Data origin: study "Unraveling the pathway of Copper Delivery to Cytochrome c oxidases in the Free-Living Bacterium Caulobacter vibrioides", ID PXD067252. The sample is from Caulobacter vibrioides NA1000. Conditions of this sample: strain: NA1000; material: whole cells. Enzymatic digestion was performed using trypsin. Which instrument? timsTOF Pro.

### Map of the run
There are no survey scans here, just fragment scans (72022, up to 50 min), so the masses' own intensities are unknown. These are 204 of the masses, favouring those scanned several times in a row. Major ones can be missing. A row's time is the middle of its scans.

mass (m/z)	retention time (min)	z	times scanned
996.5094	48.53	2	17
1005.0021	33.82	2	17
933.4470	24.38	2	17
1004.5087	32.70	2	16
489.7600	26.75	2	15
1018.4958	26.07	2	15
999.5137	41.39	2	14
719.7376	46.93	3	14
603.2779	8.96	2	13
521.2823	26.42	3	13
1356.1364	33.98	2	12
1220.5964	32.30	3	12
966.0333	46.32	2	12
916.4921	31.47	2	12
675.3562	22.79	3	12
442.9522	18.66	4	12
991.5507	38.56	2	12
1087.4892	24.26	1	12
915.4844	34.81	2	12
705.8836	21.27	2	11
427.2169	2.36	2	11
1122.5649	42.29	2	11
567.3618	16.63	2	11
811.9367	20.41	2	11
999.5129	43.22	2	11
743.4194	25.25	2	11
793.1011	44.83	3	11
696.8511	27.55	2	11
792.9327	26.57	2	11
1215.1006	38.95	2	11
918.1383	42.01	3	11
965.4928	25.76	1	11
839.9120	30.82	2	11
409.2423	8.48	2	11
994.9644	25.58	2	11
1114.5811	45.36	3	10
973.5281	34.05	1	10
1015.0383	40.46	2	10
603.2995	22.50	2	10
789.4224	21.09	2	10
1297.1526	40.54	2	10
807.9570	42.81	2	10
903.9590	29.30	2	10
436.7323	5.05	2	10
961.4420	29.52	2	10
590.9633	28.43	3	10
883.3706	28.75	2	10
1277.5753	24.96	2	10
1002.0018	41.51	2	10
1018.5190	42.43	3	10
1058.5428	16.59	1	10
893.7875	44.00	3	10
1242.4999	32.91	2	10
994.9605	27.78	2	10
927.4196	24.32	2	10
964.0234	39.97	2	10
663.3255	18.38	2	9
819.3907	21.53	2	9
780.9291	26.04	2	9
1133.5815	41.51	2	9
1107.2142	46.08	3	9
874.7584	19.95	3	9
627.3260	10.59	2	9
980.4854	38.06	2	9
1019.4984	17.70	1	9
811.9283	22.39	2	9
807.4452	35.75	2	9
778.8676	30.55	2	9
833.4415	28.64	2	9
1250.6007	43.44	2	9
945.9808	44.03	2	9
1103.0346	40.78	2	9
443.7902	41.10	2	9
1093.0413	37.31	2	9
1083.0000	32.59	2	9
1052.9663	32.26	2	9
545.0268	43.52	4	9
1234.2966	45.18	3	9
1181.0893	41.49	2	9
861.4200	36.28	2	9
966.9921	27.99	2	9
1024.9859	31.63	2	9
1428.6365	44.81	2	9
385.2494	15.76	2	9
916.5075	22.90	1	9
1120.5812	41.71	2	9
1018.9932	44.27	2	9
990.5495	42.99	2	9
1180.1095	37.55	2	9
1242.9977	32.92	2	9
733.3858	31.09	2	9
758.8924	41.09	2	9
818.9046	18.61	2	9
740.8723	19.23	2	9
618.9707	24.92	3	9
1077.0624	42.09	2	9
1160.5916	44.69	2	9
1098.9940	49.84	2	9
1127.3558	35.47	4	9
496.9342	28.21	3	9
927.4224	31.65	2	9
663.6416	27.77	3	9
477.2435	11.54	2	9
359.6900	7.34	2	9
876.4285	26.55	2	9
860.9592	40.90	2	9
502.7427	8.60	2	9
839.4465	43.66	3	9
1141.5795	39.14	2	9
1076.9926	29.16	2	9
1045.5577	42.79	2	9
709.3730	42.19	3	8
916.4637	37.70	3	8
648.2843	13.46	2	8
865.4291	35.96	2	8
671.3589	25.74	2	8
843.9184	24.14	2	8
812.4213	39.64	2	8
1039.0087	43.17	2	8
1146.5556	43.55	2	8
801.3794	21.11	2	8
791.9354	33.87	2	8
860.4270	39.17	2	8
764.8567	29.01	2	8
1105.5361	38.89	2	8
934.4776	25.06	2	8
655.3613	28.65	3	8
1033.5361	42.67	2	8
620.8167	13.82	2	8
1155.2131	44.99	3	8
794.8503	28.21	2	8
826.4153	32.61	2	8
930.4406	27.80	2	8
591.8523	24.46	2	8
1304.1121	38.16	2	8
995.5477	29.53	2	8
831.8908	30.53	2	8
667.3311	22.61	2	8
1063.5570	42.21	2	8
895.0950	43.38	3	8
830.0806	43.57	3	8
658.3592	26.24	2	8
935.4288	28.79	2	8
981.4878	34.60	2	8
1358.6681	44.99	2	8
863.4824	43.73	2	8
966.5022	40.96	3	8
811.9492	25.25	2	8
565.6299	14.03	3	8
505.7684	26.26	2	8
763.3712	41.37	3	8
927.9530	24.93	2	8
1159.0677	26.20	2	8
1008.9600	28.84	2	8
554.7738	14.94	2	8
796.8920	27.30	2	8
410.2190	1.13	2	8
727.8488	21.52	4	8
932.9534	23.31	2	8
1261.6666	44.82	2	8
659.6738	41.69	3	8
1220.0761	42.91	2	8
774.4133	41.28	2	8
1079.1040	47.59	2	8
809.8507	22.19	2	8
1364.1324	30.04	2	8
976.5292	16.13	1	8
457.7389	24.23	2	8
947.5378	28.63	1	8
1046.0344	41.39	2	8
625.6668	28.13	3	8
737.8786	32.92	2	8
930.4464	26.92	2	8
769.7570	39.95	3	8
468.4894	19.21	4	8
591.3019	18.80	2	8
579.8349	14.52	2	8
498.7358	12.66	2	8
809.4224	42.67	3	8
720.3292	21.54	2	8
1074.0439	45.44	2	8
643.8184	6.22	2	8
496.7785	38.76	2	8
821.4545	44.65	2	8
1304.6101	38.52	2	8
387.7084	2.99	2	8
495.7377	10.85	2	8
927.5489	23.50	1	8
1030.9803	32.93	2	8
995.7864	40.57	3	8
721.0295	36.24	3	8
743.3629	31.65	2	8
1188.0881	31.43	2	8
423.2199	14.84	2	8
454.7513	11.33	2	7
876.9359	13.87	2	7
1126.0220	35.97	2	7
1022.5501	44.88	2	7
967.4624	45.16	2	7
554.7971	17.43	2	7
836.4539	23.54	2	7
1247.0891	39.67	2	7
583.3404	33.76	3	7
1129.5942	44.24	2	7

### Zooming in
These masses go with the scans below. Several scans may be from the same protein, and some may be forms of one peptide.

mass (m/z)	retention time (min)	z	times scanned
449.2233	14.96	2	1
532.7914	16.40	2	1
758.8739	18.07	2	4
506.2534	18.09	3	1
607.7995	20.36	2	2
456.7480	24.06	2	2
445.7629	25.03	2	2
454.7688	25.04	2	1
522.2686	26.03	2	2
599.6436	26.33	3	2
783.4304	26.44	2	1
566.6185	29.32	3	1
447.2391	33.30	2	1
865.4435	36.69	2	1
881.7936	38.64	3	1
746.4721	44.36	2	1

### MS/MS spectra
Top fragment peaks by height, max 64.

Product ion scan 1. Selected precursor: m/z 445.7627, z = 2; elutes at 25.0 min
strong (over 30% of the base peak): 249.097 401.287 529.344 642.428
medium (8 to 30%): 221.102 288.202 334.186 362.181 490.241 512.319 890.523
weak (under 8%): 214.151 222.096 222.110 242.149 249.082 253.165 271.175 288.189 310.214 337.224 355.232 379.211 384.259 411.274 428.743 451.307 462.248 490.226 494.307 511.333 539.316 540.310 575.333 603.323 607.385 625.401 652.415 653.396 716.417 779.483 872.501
Ranked matches:
1. (pyro)-EHIQLLR - 0.90
Source protein: Stalk cross-band protein StpD (stpD, A0A0H3C9Z9)
Identified fragments:
m/z 288.202: y2
m/z 401.287: y3
m/z 529.344: y4
m/z 642.428: y5
m/z 779.483: y6
m/z 249.097: b2
m/z 362.181: b3
m/z 490.241: b4
m/z 603.323: b5
m/z 271.175: y2-NH3
m/z 384.259: y3-NH3
m/z 511.333: y4-H2O
m/z 512.319: y4-NH3
m/z 625.401: y5-NH3
m/z 221.102: a2
m/z 334.186: a3
m/z 462.248: a4
m/z 890.523: prec
m/z 242.149: IQ internal
m/z 355.232: IQL internal

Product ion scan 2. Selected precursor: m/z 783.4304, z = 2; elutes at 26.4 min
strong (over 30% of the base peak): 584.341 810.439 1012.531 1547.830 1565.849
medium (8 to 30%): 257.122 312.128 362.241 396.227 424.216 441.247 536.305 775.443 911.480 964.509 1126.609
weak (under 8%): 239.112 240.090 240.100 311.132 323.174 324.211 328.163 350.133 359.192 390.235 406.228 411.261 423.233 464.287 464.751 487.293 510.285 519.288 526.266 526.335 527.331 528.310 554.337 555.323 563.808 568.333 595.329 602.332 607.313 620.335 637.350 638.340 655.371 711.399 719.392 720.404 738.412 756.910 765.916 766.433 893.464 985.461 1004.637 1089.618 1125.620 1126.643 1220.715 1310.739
Ranked matches:
1. QQALLTTPEPPKDK - 0.99
Source protein: Stalk cross-band protein StpD (stpD, A0A0H3C9Z9)
Identified fragments:
m/z 390.235: y3
m/z 487.293: y4
m/z 584.341: y5
m/z 810.439: y7
m/z 911.480: y8
m/z 1012.531: y9
m/z 1125.620: y10
m/z 719.392: y13++
m/z 257.122: b2
m/z 328.163: b3
m/z 441.247: b4
m/z 554.337: b5
m/z 655.371: b6
m/z 893.464: y8-H2O
m/z 239.112: b2-H2O
m/z 240.100: b2-NH3
m/z 311.132: b3-NH3
m/z 423.233: b4-H2O
m/z 424.216: b4-NH3
m/z 638.340: b6-NH3
m/z 738.412: b7-H2O
m/z 964.509: b9-H2O
m/z 526.335: a5
m/z 1565.849: prec

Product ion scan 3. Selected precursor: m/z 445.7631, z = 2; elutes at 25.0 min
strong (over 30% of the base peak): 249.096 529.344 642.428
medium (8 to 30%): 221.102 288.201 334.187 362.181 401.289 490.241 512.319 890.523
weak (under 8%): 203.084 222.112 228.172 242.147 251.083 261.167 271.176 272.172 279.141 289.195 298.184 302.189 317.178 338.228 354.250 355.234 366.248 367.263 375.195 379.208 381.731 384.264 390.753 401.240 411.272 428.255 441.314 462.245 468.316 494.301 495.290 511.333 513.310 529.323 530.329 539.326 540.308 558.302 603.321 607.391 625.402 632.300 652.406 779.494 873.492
The same precursor as scan 1 and at about the same time. Shared peaks include scan 1's b3, b4, b5, y2, y3, y4, y5 and y6.
Ranked matches:
1. (pyro)-EHIQLLR - 0.90
Source protein: Stalk cross-band protein StpD (stpD, A0A0H3C9Z9)
Identified fragments:
m/z 288.201: y2
m/z 401.289: y3
m/z 529.344: y4
m/z 642.428: y5
m/z 779.494: y6
m/z 249.096: b2
m/z 362.181: b3
m/z 490.241: b4
m/z 603.321: b5
m/z 271.176: y2-NH3
m/z 384.264: y3-NH3
m/z 511.333: y4-H2O
m/z 512.319: y4-NH3
m/z 625.402: y5-NH3
m/z 381.731: y6-NH3++
m/z 221.102: a2
m/z 334.187: a3
m/z 462.245: a4
m/z 890.523: prec
m/z 242.147: IQ internal
m/z 355.234: IQL internal
m/z 379.208: HIQ internal
m/z 468.316: IQLL internal

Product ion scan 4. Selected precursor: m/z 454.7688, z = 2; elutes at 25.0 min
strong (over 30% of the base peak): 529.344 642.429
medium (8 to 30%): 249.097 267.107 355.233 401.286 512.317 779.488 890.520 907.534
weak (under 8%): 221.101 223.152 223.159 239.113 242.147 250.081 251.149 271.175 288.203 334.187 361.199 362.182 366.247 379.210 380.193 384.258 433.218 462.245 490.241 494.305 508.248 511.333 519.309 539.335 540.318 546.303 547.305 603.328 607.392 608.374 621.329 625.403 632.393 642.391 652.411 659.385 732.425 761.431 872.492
Compared with scan 3, this peptide measures about 18.01 Da heavier. Shared peaks include that scan's y2, y3, y4, y5 and y6. Moved by the same mass: scan 3's b2 to 267.107, b3 to 380.193, b4 to 508.248, b5 to 621.329.
Ranked matches:
1. EHIQLLR - 0.99
Source protein: Stalk cross-band protein StpD (stpD, A0A0H3C9Z9)
Identified fragments:
m/z 288.203: y2
m/z 401.286: y3
m/z 529.344: y4
m/z 642.429: y5
m/z 779.488: y6
m/z 267.107: b2
m/z 380.193: b3
m/z 508.248: b4
m/z 621.329: b5
m/z 271.175: y2-NH3
m/z 384.258: y3-NH3
m/z 511.333: y4-H2O
m/z 512.317: y4-NH3
m/z 625.403: y5-NH3
m/z 249.097: b2-H2O
m/z 362.182: b3-H2O
m/z 490.241: b4-H2O
m/z 603.328: b5-H2O
m/z 239.113: a2
m/z 251.149: HI internal
m/z 355.233: IQL internal
m/z 379.210: HIQ internal

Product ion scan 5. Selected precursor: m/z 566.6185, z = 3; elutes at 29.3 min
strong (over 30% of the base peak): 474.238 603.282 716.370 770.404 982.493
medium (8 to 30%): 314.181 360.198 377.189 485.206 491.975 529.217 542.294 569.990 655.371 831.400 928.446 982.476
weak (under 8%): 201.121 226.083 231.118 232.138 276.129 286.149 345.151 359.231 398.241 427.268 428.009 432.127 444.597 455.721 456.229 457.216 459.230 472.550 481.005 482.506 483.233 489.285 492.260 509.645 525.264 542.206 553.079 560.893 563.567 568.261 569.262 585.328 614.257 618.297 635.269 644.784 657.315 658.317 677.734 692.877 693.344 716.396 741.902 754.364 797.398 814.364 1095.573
Ranked matches:
1. GQKIDLDPDIENGAGR - 0.99
Source protein: Uncharacterized protein (CCNA_01480, A0A0H3C815)
Identified fragments:
m/z 232.138: y2
m/z 360.198: y4
m/z 474.238: y5
m/z 603.282: y6
m/z 716.370: y7
m/z 831.400: y8
m/z 928.446: y9
m/z 314.181: b3
m/z 427.268: b4
m/z 542.294: b5
m/z 655.371: b6
m/z 770.404: b7
m/z 982.476: b9
m/z 1095.573: b10
m/z 286.149: y3-NH3
m/z 457.216: y5-NH3
m/z 814.364: y8-NH3
m/z 455.721: y9-H2O++
m/z 525.264: b5-NH3
m/z 377.189: b7-NH3++
m/z 483.233: b9-NH3++

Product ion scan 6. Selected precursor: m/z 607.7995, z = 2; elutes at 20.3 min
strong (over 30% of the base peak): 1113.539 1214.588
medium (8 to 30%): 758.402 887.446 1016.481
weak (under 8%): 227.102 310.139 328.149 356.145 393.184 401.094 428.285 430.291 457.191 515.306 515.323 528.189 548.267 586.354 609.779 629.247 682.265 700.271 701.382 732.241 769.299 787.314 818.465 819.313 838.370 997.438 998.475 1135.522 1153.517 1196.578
Ranked matches:
1. TPEEGDASPLAK - 0.99
Source protein: Mitochondrial-type Fe-S cluster assembly protein NFU (CCNA_00060, A0A0H3C5V1)
Identified fragments:
m/z 428.285: y4
m/z 515.323: y5
m/z 586.354: y6
m/z 701.382: y7
m/z 758.402: y8
m/z 887.446: y9
m/z 1016.481: y10
m/z 1113.539: y11
m/z 328.149: b3
m/z 457.191: b4
m/z 629.247: b6
m/z 700.271: b7
m/z 787.314: b8
m/z 997.438: b10
m/z 998.475: y10-H2O
m/z 548.267: y11-H2O++
m/z 310.139: b3-H2O
m/z 682.265: b7-H2O
m/z 769.299: b8-H2O
m/z 1214.588: prec
m/z 227.102: PE internal
m/z 356.145: PEE internal
m/z 528.189: PEEGD internal

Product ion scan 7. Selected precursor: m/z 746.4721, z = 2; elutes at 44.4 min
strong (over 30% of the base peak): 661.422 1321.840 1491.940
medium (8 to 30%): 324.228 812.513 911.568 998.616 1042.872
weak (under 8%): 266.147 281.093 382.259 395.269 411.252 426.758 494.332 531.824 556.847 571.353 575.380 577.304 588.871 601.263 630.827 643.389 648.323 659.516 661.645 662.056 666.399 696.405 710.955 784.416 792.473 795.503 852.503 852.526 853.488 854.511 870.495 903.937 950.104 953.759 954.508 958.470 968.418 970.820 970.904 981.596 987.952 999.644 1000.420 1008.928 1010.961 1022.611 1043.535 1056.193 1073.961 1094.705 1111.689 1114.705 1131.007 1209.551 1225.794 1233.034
Ranked matches:
1. AVPLISVWRPLLK - 0.99
Source protein: Glycosyltransferase hfsG (hfsG, A0A0H3C998)
Identified fragments:
m/z 812.513: y6
m/z 911.568: y7
m/z 998.616: y8
m/z 1111.689: y9
m/z 1321.840: y11
m/z 661.422: y11++
m/z 710.955: y12++
m/z 494.332: b5
m/z 1022.611: b9
m/z 981.596: y8-NH3
m/z 1491.940: prec
m/z 324.228: PLI internal
m/z 696.405: PLISVW internal

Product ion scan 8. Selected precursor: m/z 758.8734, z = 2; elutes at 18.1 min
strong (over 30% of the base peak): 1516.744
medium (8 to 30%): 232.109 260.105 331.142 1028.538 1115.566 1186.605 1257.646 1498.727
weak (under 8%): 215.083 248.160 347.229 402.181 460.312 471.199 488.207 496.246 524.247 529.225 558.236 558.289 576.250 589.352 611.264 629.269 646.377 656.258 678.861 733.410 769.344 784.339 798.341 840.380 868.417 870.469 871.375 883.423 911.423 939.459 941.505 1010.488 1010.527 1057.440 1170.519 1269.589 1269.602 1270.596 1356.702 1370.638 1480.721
Ranked matches:
1. C(cam)VAASSAHSGELVTK - 0.99
Source protein: Stalk cross-band protein StpD (stpD, A0A0H3C9Z9)
Identified fragments:
m/z 248.160: y2
m/z 347.229: y3
m/z 460.312: y4
m/z 589.352: y5
m/z 646.377: y6
m/z 733.410: y7
m/z 870.469: y8
m/z 941.505: y9
m/z 1028.538: y10
m/z 1115.566: y11
m/z 558.289: y11++
m/z 1186.605: y12
m/z 1257.646: y13
m/z 1356.702: y14
m/z 678.861: y14++
m/z 260.105: b2
m/z 331.142: b3
m/z 402.181: b4
m/z 576.250: b6
m/z 784.339: b8
m/z 871.375: b9
m/z 1057.440: b11
m/z 529.225: b11++
m/z 1170.519: b12
m/z 1269.589: b13
m/z 1370.638: b14
m/z 1010.527: y10-H2O
m/z 471.199: b5-H2O
m/z 558.236: b6-H2O
m/z 629.269: b7-H2O
m/z 232.109: a2
m/z 1516.744: prec

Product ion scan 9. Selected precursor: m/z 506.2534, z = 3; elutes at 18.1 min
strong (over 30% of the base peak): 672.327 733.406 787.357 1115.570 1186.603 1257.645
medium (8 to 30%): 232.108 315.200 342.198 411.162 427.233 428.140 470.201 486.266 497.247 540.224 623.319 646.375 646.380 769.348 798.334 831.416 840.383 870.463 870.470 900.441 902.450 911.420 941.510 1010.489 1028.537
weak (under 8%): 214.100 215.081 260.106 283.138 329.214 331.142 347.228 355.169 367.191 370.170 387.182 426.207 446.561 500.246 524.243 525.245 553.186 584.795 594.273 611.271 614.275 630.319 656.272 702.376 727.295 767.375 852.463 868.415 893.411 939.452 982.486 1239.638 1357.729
Same neutral mass as scan 8, at another charge and at about the same time. Recurring here: that scan's y6, y7, y8, y9, y10, y11, y12 and y13.
Ranked matches:
1. C(cam)VAASSAHSGELVTK - 0.99
Source protein: Stalk cross-band protein StpD (stpD, A0A0H3C9Z9)
Identified fragments:
m/z 347.228: y3
m/z 646.375: y6
m/z 733.406: y7
m/z 870.470: y8
m/z 941.510: y9
m/z 1028.537: y10
m/z 1115.570: y11
m/z 1186.603: y12
m/z 1257.645: y13
m/z 260.106: b2
m/z 331.142: b3
m/z 329.214: y3-H2O
m/z 852.463: y8-H2O
m/z 584.795: y12-H2O++
m/z 1239.638: y13-H2O
m/z 232.108: a2
m/z 500.246: prec-H2O+++
m/z 411.162: HSGE internal

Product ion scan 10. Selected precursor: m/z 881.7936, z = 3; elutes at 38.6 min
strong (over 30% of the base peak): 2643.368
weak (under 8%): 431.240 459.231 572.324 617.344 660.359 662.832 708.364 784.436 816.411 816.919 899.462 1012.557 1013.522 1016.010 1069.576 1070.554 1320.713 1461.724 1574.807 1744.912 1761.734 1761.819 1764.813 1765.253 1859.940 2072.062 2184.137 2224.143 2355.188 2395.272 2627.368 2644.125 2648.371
Ranked matches:
1. (pyro)-QHPILHIDNTATHLGLDPAPVMAAK - 0.90
Source protein: Glycosyltransferase hfsG (hfsG, A0A0H3C998)
Identified fragments:
m/z 784.436: y8
m/z 899.462: y9
m/z 1012.557: y10
m/z 1069.576: y11
m/z 660.359: y13++
m/z 2072.062: y20
m/z 2395.272: y23
m/z 459.231: b4
m/z 572.324: b5
m/z 662.832: b12++
m/z 1461.724: b13
m/z 1574.807: b14
m/z 816.411: b15++
m/z 1744.912: b16
m/z 1859.940: b17
m/z 2224.143: b21
m/z 2355.188: b22
m/z 431.240: a4
m/z 2643.368: prec
m/z 816.919: b15++ 13C

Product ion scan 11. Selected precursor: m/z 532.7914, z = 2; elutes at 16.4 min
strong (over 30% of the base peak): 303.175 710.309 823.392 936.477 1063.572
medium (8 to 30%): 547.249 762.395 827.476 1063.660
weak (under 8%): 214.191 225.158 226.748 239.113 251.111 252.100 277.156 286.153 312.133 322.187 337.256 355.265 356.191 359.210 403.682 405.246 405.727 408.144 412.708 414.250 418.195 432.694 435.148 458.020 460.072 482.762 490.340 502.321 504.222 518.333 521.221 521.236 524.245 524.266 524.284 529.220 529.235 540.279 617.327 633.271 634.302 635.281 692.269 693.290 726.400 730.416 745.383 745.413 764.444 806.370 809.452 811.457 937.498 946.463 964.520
Ranked matches:
1. KIIYEDQR - 0.99
Source protein: Uncharacterized protein (CCNA_01480, A0A0H3C815)
Identified fragments:
m/z 303.175: y2
m/z 547.249: y4
m/z 710.309: y5
m/z 823.392: y6
m/z 936.477: y7
m/z 355.265: b3
m/z 518.333: b4
m/z 762.395: b6
m/z 286.153: y2-NH3
m/z 529.235: y4-H2O
m/z 693.290: y5-NH3
m/z 806.370: y6-NH3
m/z 403.682: y6-NH3++
m/z 225.158: b2-NH3
m/z 337.256: b3-H2O
m/z 745.383: b6-NH3
m/z 214.191: a2
m/z 490.340: a4
m/z 524.284: prec-NH3++
m/z 277.156: IY internal
m/z 521.221: IYED internal

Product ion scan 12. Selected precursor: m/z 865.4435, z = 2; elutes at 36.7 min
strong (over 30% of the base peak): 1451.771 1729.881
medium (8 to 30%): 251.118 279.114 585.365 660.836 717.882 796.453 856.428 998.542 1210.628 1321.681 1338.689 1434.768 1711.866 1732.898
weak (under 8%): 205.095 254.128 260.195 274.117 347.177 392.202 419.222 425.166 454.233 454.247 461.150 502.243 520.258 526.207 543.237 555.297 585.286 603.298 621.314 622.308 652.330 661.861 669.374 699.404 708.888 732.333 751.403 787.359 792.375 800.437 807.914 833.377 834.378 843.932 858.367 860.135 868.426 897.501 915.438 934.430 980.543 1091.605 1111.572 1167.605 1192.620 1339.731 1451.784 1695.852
Ranked matches:
1. MFIQT(-h2o)ETTPNPEVLK - 0.70
2. MFIQTE(-h2o)TTPNPEVLK - 0.20
Too few site-determining ions to place the modification firmly.
Source protein: Mitochondrial-type Fe-S cluster assembly protein NFU (CCNA_00060, A0A0H3C5V1)
Identified fragments, taking the likeliest candidate:
m/z 260.195: y2
m/z 585.365: y5
m/z 699.404: y6
m/z 796.453: y7
m/z 897.501: y8
m/z 998.542: y9
m/z 1210.628: y11
m/z 1338.689: y12
m/z 1451.771: y13
m/z 279.114: b2
m/z 392.202: b3
m/z 520.258: b4
m/z 603.298: b5
m/z 732.333: b6
m/z 833.377: b7
m/z 934.430: b8
m/z 980.543: y9-H2O
m/z 555.297: y10-H2O++
m/z 1192.620: y11-H2O
m/z 1321.681: y12-NH3
m/z 660.836: y12-H2O++
m/z 1434.768: y13-NH3
m/z 717.882: y13-NH3++
m/z 502.243: b4-H2O
m/z 585.286: b5-H2O
m/z 251.118: a2
m/z 856.428: prec-H2O++
m/z 1729.881: prec
m/z 834.378: b7 13C

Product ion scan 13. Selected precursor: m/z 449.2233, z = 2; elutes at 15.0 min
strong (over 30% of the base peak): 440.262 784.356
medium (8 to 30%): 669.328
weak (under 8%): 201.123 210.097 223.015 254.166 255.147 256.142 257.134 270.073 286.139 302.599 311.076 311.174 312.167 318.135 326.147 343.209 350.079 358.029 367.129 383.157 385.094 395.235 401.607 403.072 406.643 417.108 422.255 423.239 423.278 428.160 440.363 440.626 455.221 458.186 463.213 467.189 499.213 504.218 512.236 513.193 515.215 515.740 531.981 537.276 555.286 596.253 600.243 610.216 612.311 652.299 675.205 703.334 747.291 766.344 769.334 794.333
Ranked matches:
1. IDGGDPAPR - 0.99
Source protein: Uncharacterized protein (CCNA_01480, A0A0H3C815)
Identified fragments:
m/z 343.209: y3
m/z 440.262: y4
m/z 555.286: y5
m/z 612.311: y6
m/z 669.328: y7
m/z 784.356: y8
m/z 286.139: b3
m/z 458.186: b5
m/z 255.147: y2-NH3
m/z 537.276: y5-H2O
m/z 652.299: y7-NH3
m/z 766.344: y8-H2O
m/z 201.123: a2

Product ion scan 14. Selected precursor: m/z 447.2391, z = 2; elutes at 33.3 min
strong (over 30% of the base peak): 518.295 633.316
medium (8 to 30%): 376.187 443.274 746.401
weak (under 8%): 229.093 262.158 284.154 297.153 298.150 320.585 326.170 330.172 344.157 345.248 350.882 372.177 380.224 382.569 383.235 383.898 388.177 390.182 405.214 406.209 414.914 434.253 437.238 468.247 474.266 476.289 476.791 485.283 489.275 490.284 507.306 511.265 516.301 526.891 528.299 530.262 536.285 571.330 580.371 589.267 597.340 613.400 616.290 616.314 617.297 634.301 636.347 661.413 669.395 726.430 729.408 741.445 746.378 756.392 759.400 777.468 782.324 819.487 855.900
Ranked matches:
1. FLDLTER - 0.90
Source protein: Uncharacterized protein (CCNA_01480, A0A0H3C815)
Identified fragments:
m/z 405.214: y3
m/z 518.295: y4
m/z 633.316: y5
m/z 746.401: y6
m/z 376.187: b3
m/z 489.275: b4
m/z 388.177: y3-NH3
m/z 616.290: y5-NH3

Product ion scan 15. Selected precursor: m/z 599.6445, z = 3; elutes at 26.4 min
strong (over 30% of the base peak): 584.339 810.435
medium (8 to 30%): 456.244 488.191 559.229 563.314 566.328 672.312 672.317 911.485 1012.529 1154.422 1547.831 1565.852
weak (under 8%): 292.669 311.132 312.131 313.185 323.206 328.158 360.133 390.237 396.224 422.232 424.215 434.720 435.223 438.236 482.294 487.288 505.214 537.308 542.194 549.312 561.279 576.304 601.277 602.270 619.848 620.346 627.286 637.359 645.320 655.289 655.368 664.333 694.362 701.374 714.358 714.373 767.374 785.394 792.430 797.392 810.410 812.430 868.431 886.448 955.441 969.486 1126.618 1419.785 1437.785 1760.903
Compared with scan 2, the neutral mass is about 231.07 Da heavier. The peaks in common include scan 2's y3, y4, y5, y7, y8 and y9. Moved by the same mass: scan 2's b2 to 488.191 (b4 here), b3 to 559.229 (b5 here), b4 to 672.312 (b6 here), b5 to 785.394 (b7 here), b6 to 886.448 (b8 here).
Ranked matches:
1. AC(cam)QQALLTTPEPPKDK - 0.99
Source protein: Stalk cross-band protein StpD (stpD, A0A0H3C9Z9)
Identified fragments:
m/z 390.237: y3
m/z 487.288: y4
m/z 584.339: y5
m/z 292.669: y5++
m/z 810.435: y7
m/z 911.485: y8
m/z 456.244: y8++
m/z 1012.529: y9
m/z 563.314: y10++
m/z 619.848: y11++
m/z 655.368: y12++
m/z 1437.785: y13
m/z 1565.852: y14
m/z 360.133: b3
m/z 488.191: b4
m/z 559.229: b5
m/z 672.312: b6
m/z 785.394: b7
m/z 886.448: b8
m/z 566.328: y5-H2O
m/z 792.430: y7-H2O
m/z 1419.785: y13-H2O
m/z 1547.831: y14-H2O
m/z 542.194: b5-NH3
m/z 655.289: b6-NH3
m/z 767.374: b7-H2O
m/z 868.431: b8-H2O
m/z 969.486: b9-H2O
m/z 313.185: QAL internal
m/z 323.206: PPK internal
m/z 328.158: QQA internal
m/z 438.236: PPKD internal
m/z 664.333: PEPPKD internal
m/z 620.346: y11++ 13C

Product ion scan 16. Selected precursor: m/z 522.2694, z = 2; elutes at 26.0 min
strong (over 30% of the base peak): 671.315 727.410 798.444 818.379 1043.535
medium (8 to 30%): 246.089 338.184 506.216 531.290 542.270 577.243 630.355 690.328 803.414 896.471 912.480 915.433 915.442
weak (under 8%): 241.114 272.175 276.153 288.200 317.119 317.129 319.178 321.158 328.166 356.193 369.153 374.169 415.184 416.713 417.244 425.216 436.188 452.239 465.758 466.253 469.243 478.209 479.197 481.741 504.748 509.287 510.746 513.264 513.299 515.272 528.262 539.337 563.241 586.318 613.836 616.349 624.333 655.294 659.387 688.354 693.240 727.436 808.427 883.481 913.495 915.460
Ranked matches:
1. MNAPVNELR - 0.99
Source protein: Glycosyltransferase hfsG (hfsG, A0A0H3C998)
Identified fragments:
m/z 288.200: y2
m/z 417.244: y3
m/z 531.290: y4
m/z 630.355: y5
m/z 727.410: y6
m/z 798.444: y7
m/z 912.480: y8
m/z 246.089: b2
m/z 317.129: b3
m/z 513.264: prec-H2O++
Likely interfering peptide: KPFEGFYR, charge 2, m/z 522.27; its peaks: y2 338.184, y4 542.270, y5 671.315, y6 818.379, y7 915.433

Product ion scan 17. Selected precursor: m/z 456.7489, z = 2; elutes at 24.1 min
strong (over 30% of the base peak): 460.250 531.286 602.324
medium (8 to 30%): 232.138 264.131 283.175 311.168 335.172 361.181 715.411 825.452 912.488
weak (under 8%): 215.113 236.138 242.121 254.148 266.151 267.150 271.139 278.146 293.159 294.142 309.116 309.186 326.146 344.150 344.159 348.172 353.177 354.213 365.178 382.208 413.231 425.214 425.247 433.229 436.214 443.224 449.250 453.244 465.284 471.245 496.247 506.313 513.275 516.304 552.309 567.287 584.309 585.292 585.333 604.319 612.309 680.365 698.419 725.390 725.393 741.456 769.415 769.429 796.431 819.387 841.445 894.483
Ranked matches:
1. NAPVNELR - 0.50
Source protein: Glycosyltransferase hfsG (hfsG, A0A0H3C998), if the peptide is right
Identified fragments:
m/z 531.286: y4
m/z 266.151: y4++
m/z 382.208: b4
m/z 496.247: b5
m/z 513.275: y4-H2O
m/z 365.178: b4-NH3
m/z 354.213: a4
m/z 912.488: prec

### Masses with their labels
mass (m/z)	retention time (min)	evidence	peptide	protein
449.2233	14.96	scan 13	IDGGDPAPR	Uncharacterized protein (A0A0H3C815)
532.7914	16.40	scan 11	KIIYEDQR	Uncharacterized protein (A0A0H3C815)
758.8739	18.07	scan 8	C(cam)VAASSAHSGELVTK	stpD
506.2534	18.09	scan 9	C(cam)VAASSAHSGELVTK	stpD
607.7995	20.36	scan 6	TPEEGDASPLAK	Mitochondrial-type Fe-S cluster assembly protein NFU (A0A0H3C5V1)
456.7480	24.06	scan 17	NAPVNELR (only a guess)	hfsG, if the peptide is right
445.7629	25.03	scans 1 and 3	(pyro)-EHIQLLR	stpD
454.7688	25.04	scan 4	EHIQLLR	stpD
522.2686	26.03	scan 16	MNAPVNELR	hfsG
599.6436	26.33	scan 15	AC(cam)QQALLTTPEPPKDK	stpD
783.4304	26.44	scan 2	QQALLTTPEPPKDK	stpD
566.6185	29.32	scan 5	GQKIDLDPDIENGAGR	Uncharacterized protein (A0A0H3C815)
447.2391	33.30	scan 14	FLDLTER	Uncharacterized protein (A0A0H3C815)
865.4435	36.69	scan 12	MFIQT(-h2o)ETTPNPEVLK (site uncertain)	Mitochondrial-type Fe-S cluster assembly protein NFU (A0A0H3C5V1)
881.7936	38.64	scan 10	(pyro)-QHPILHIDNTATHLGLDPAPVMAAK	hfsG
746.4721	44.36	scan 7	AVPLISVWRPLLK	hfsG

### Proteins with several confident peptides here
- Scans 1, 2, 3, 4, 8, 9 and 15: 4 peptides of Stalk cross-band protein StpD (stpD, A0A0H3C9Z9). These scans cover residues 71-85, 212-218 and 239-254 of its 261 residues.
- Scans 5, 11, 13 and 14: 4 peptides of Uncharacterized protein (CCNA_01480, A0A0H3C815). These scans cover residues 35-41, 84-92, 96-103 and 118-133 of its 135 residues.
- Scans 6 and 12: 2 peptides of Mitochondrial-type Fe-S cluster assembly protein NFU (CCNA_00060, A0A0H3C5V1). These scans cover residues 1-15 and 32-43 of its 190 residues.
- Scans 7, 10 and 16: 3 peptides of Glycosyltransferase hfsG (hfsG, A0A0H3C998). These scans cover residues 1-9, 211-235 and 268-280 of its 309 residues. Scan 17 may belong here too.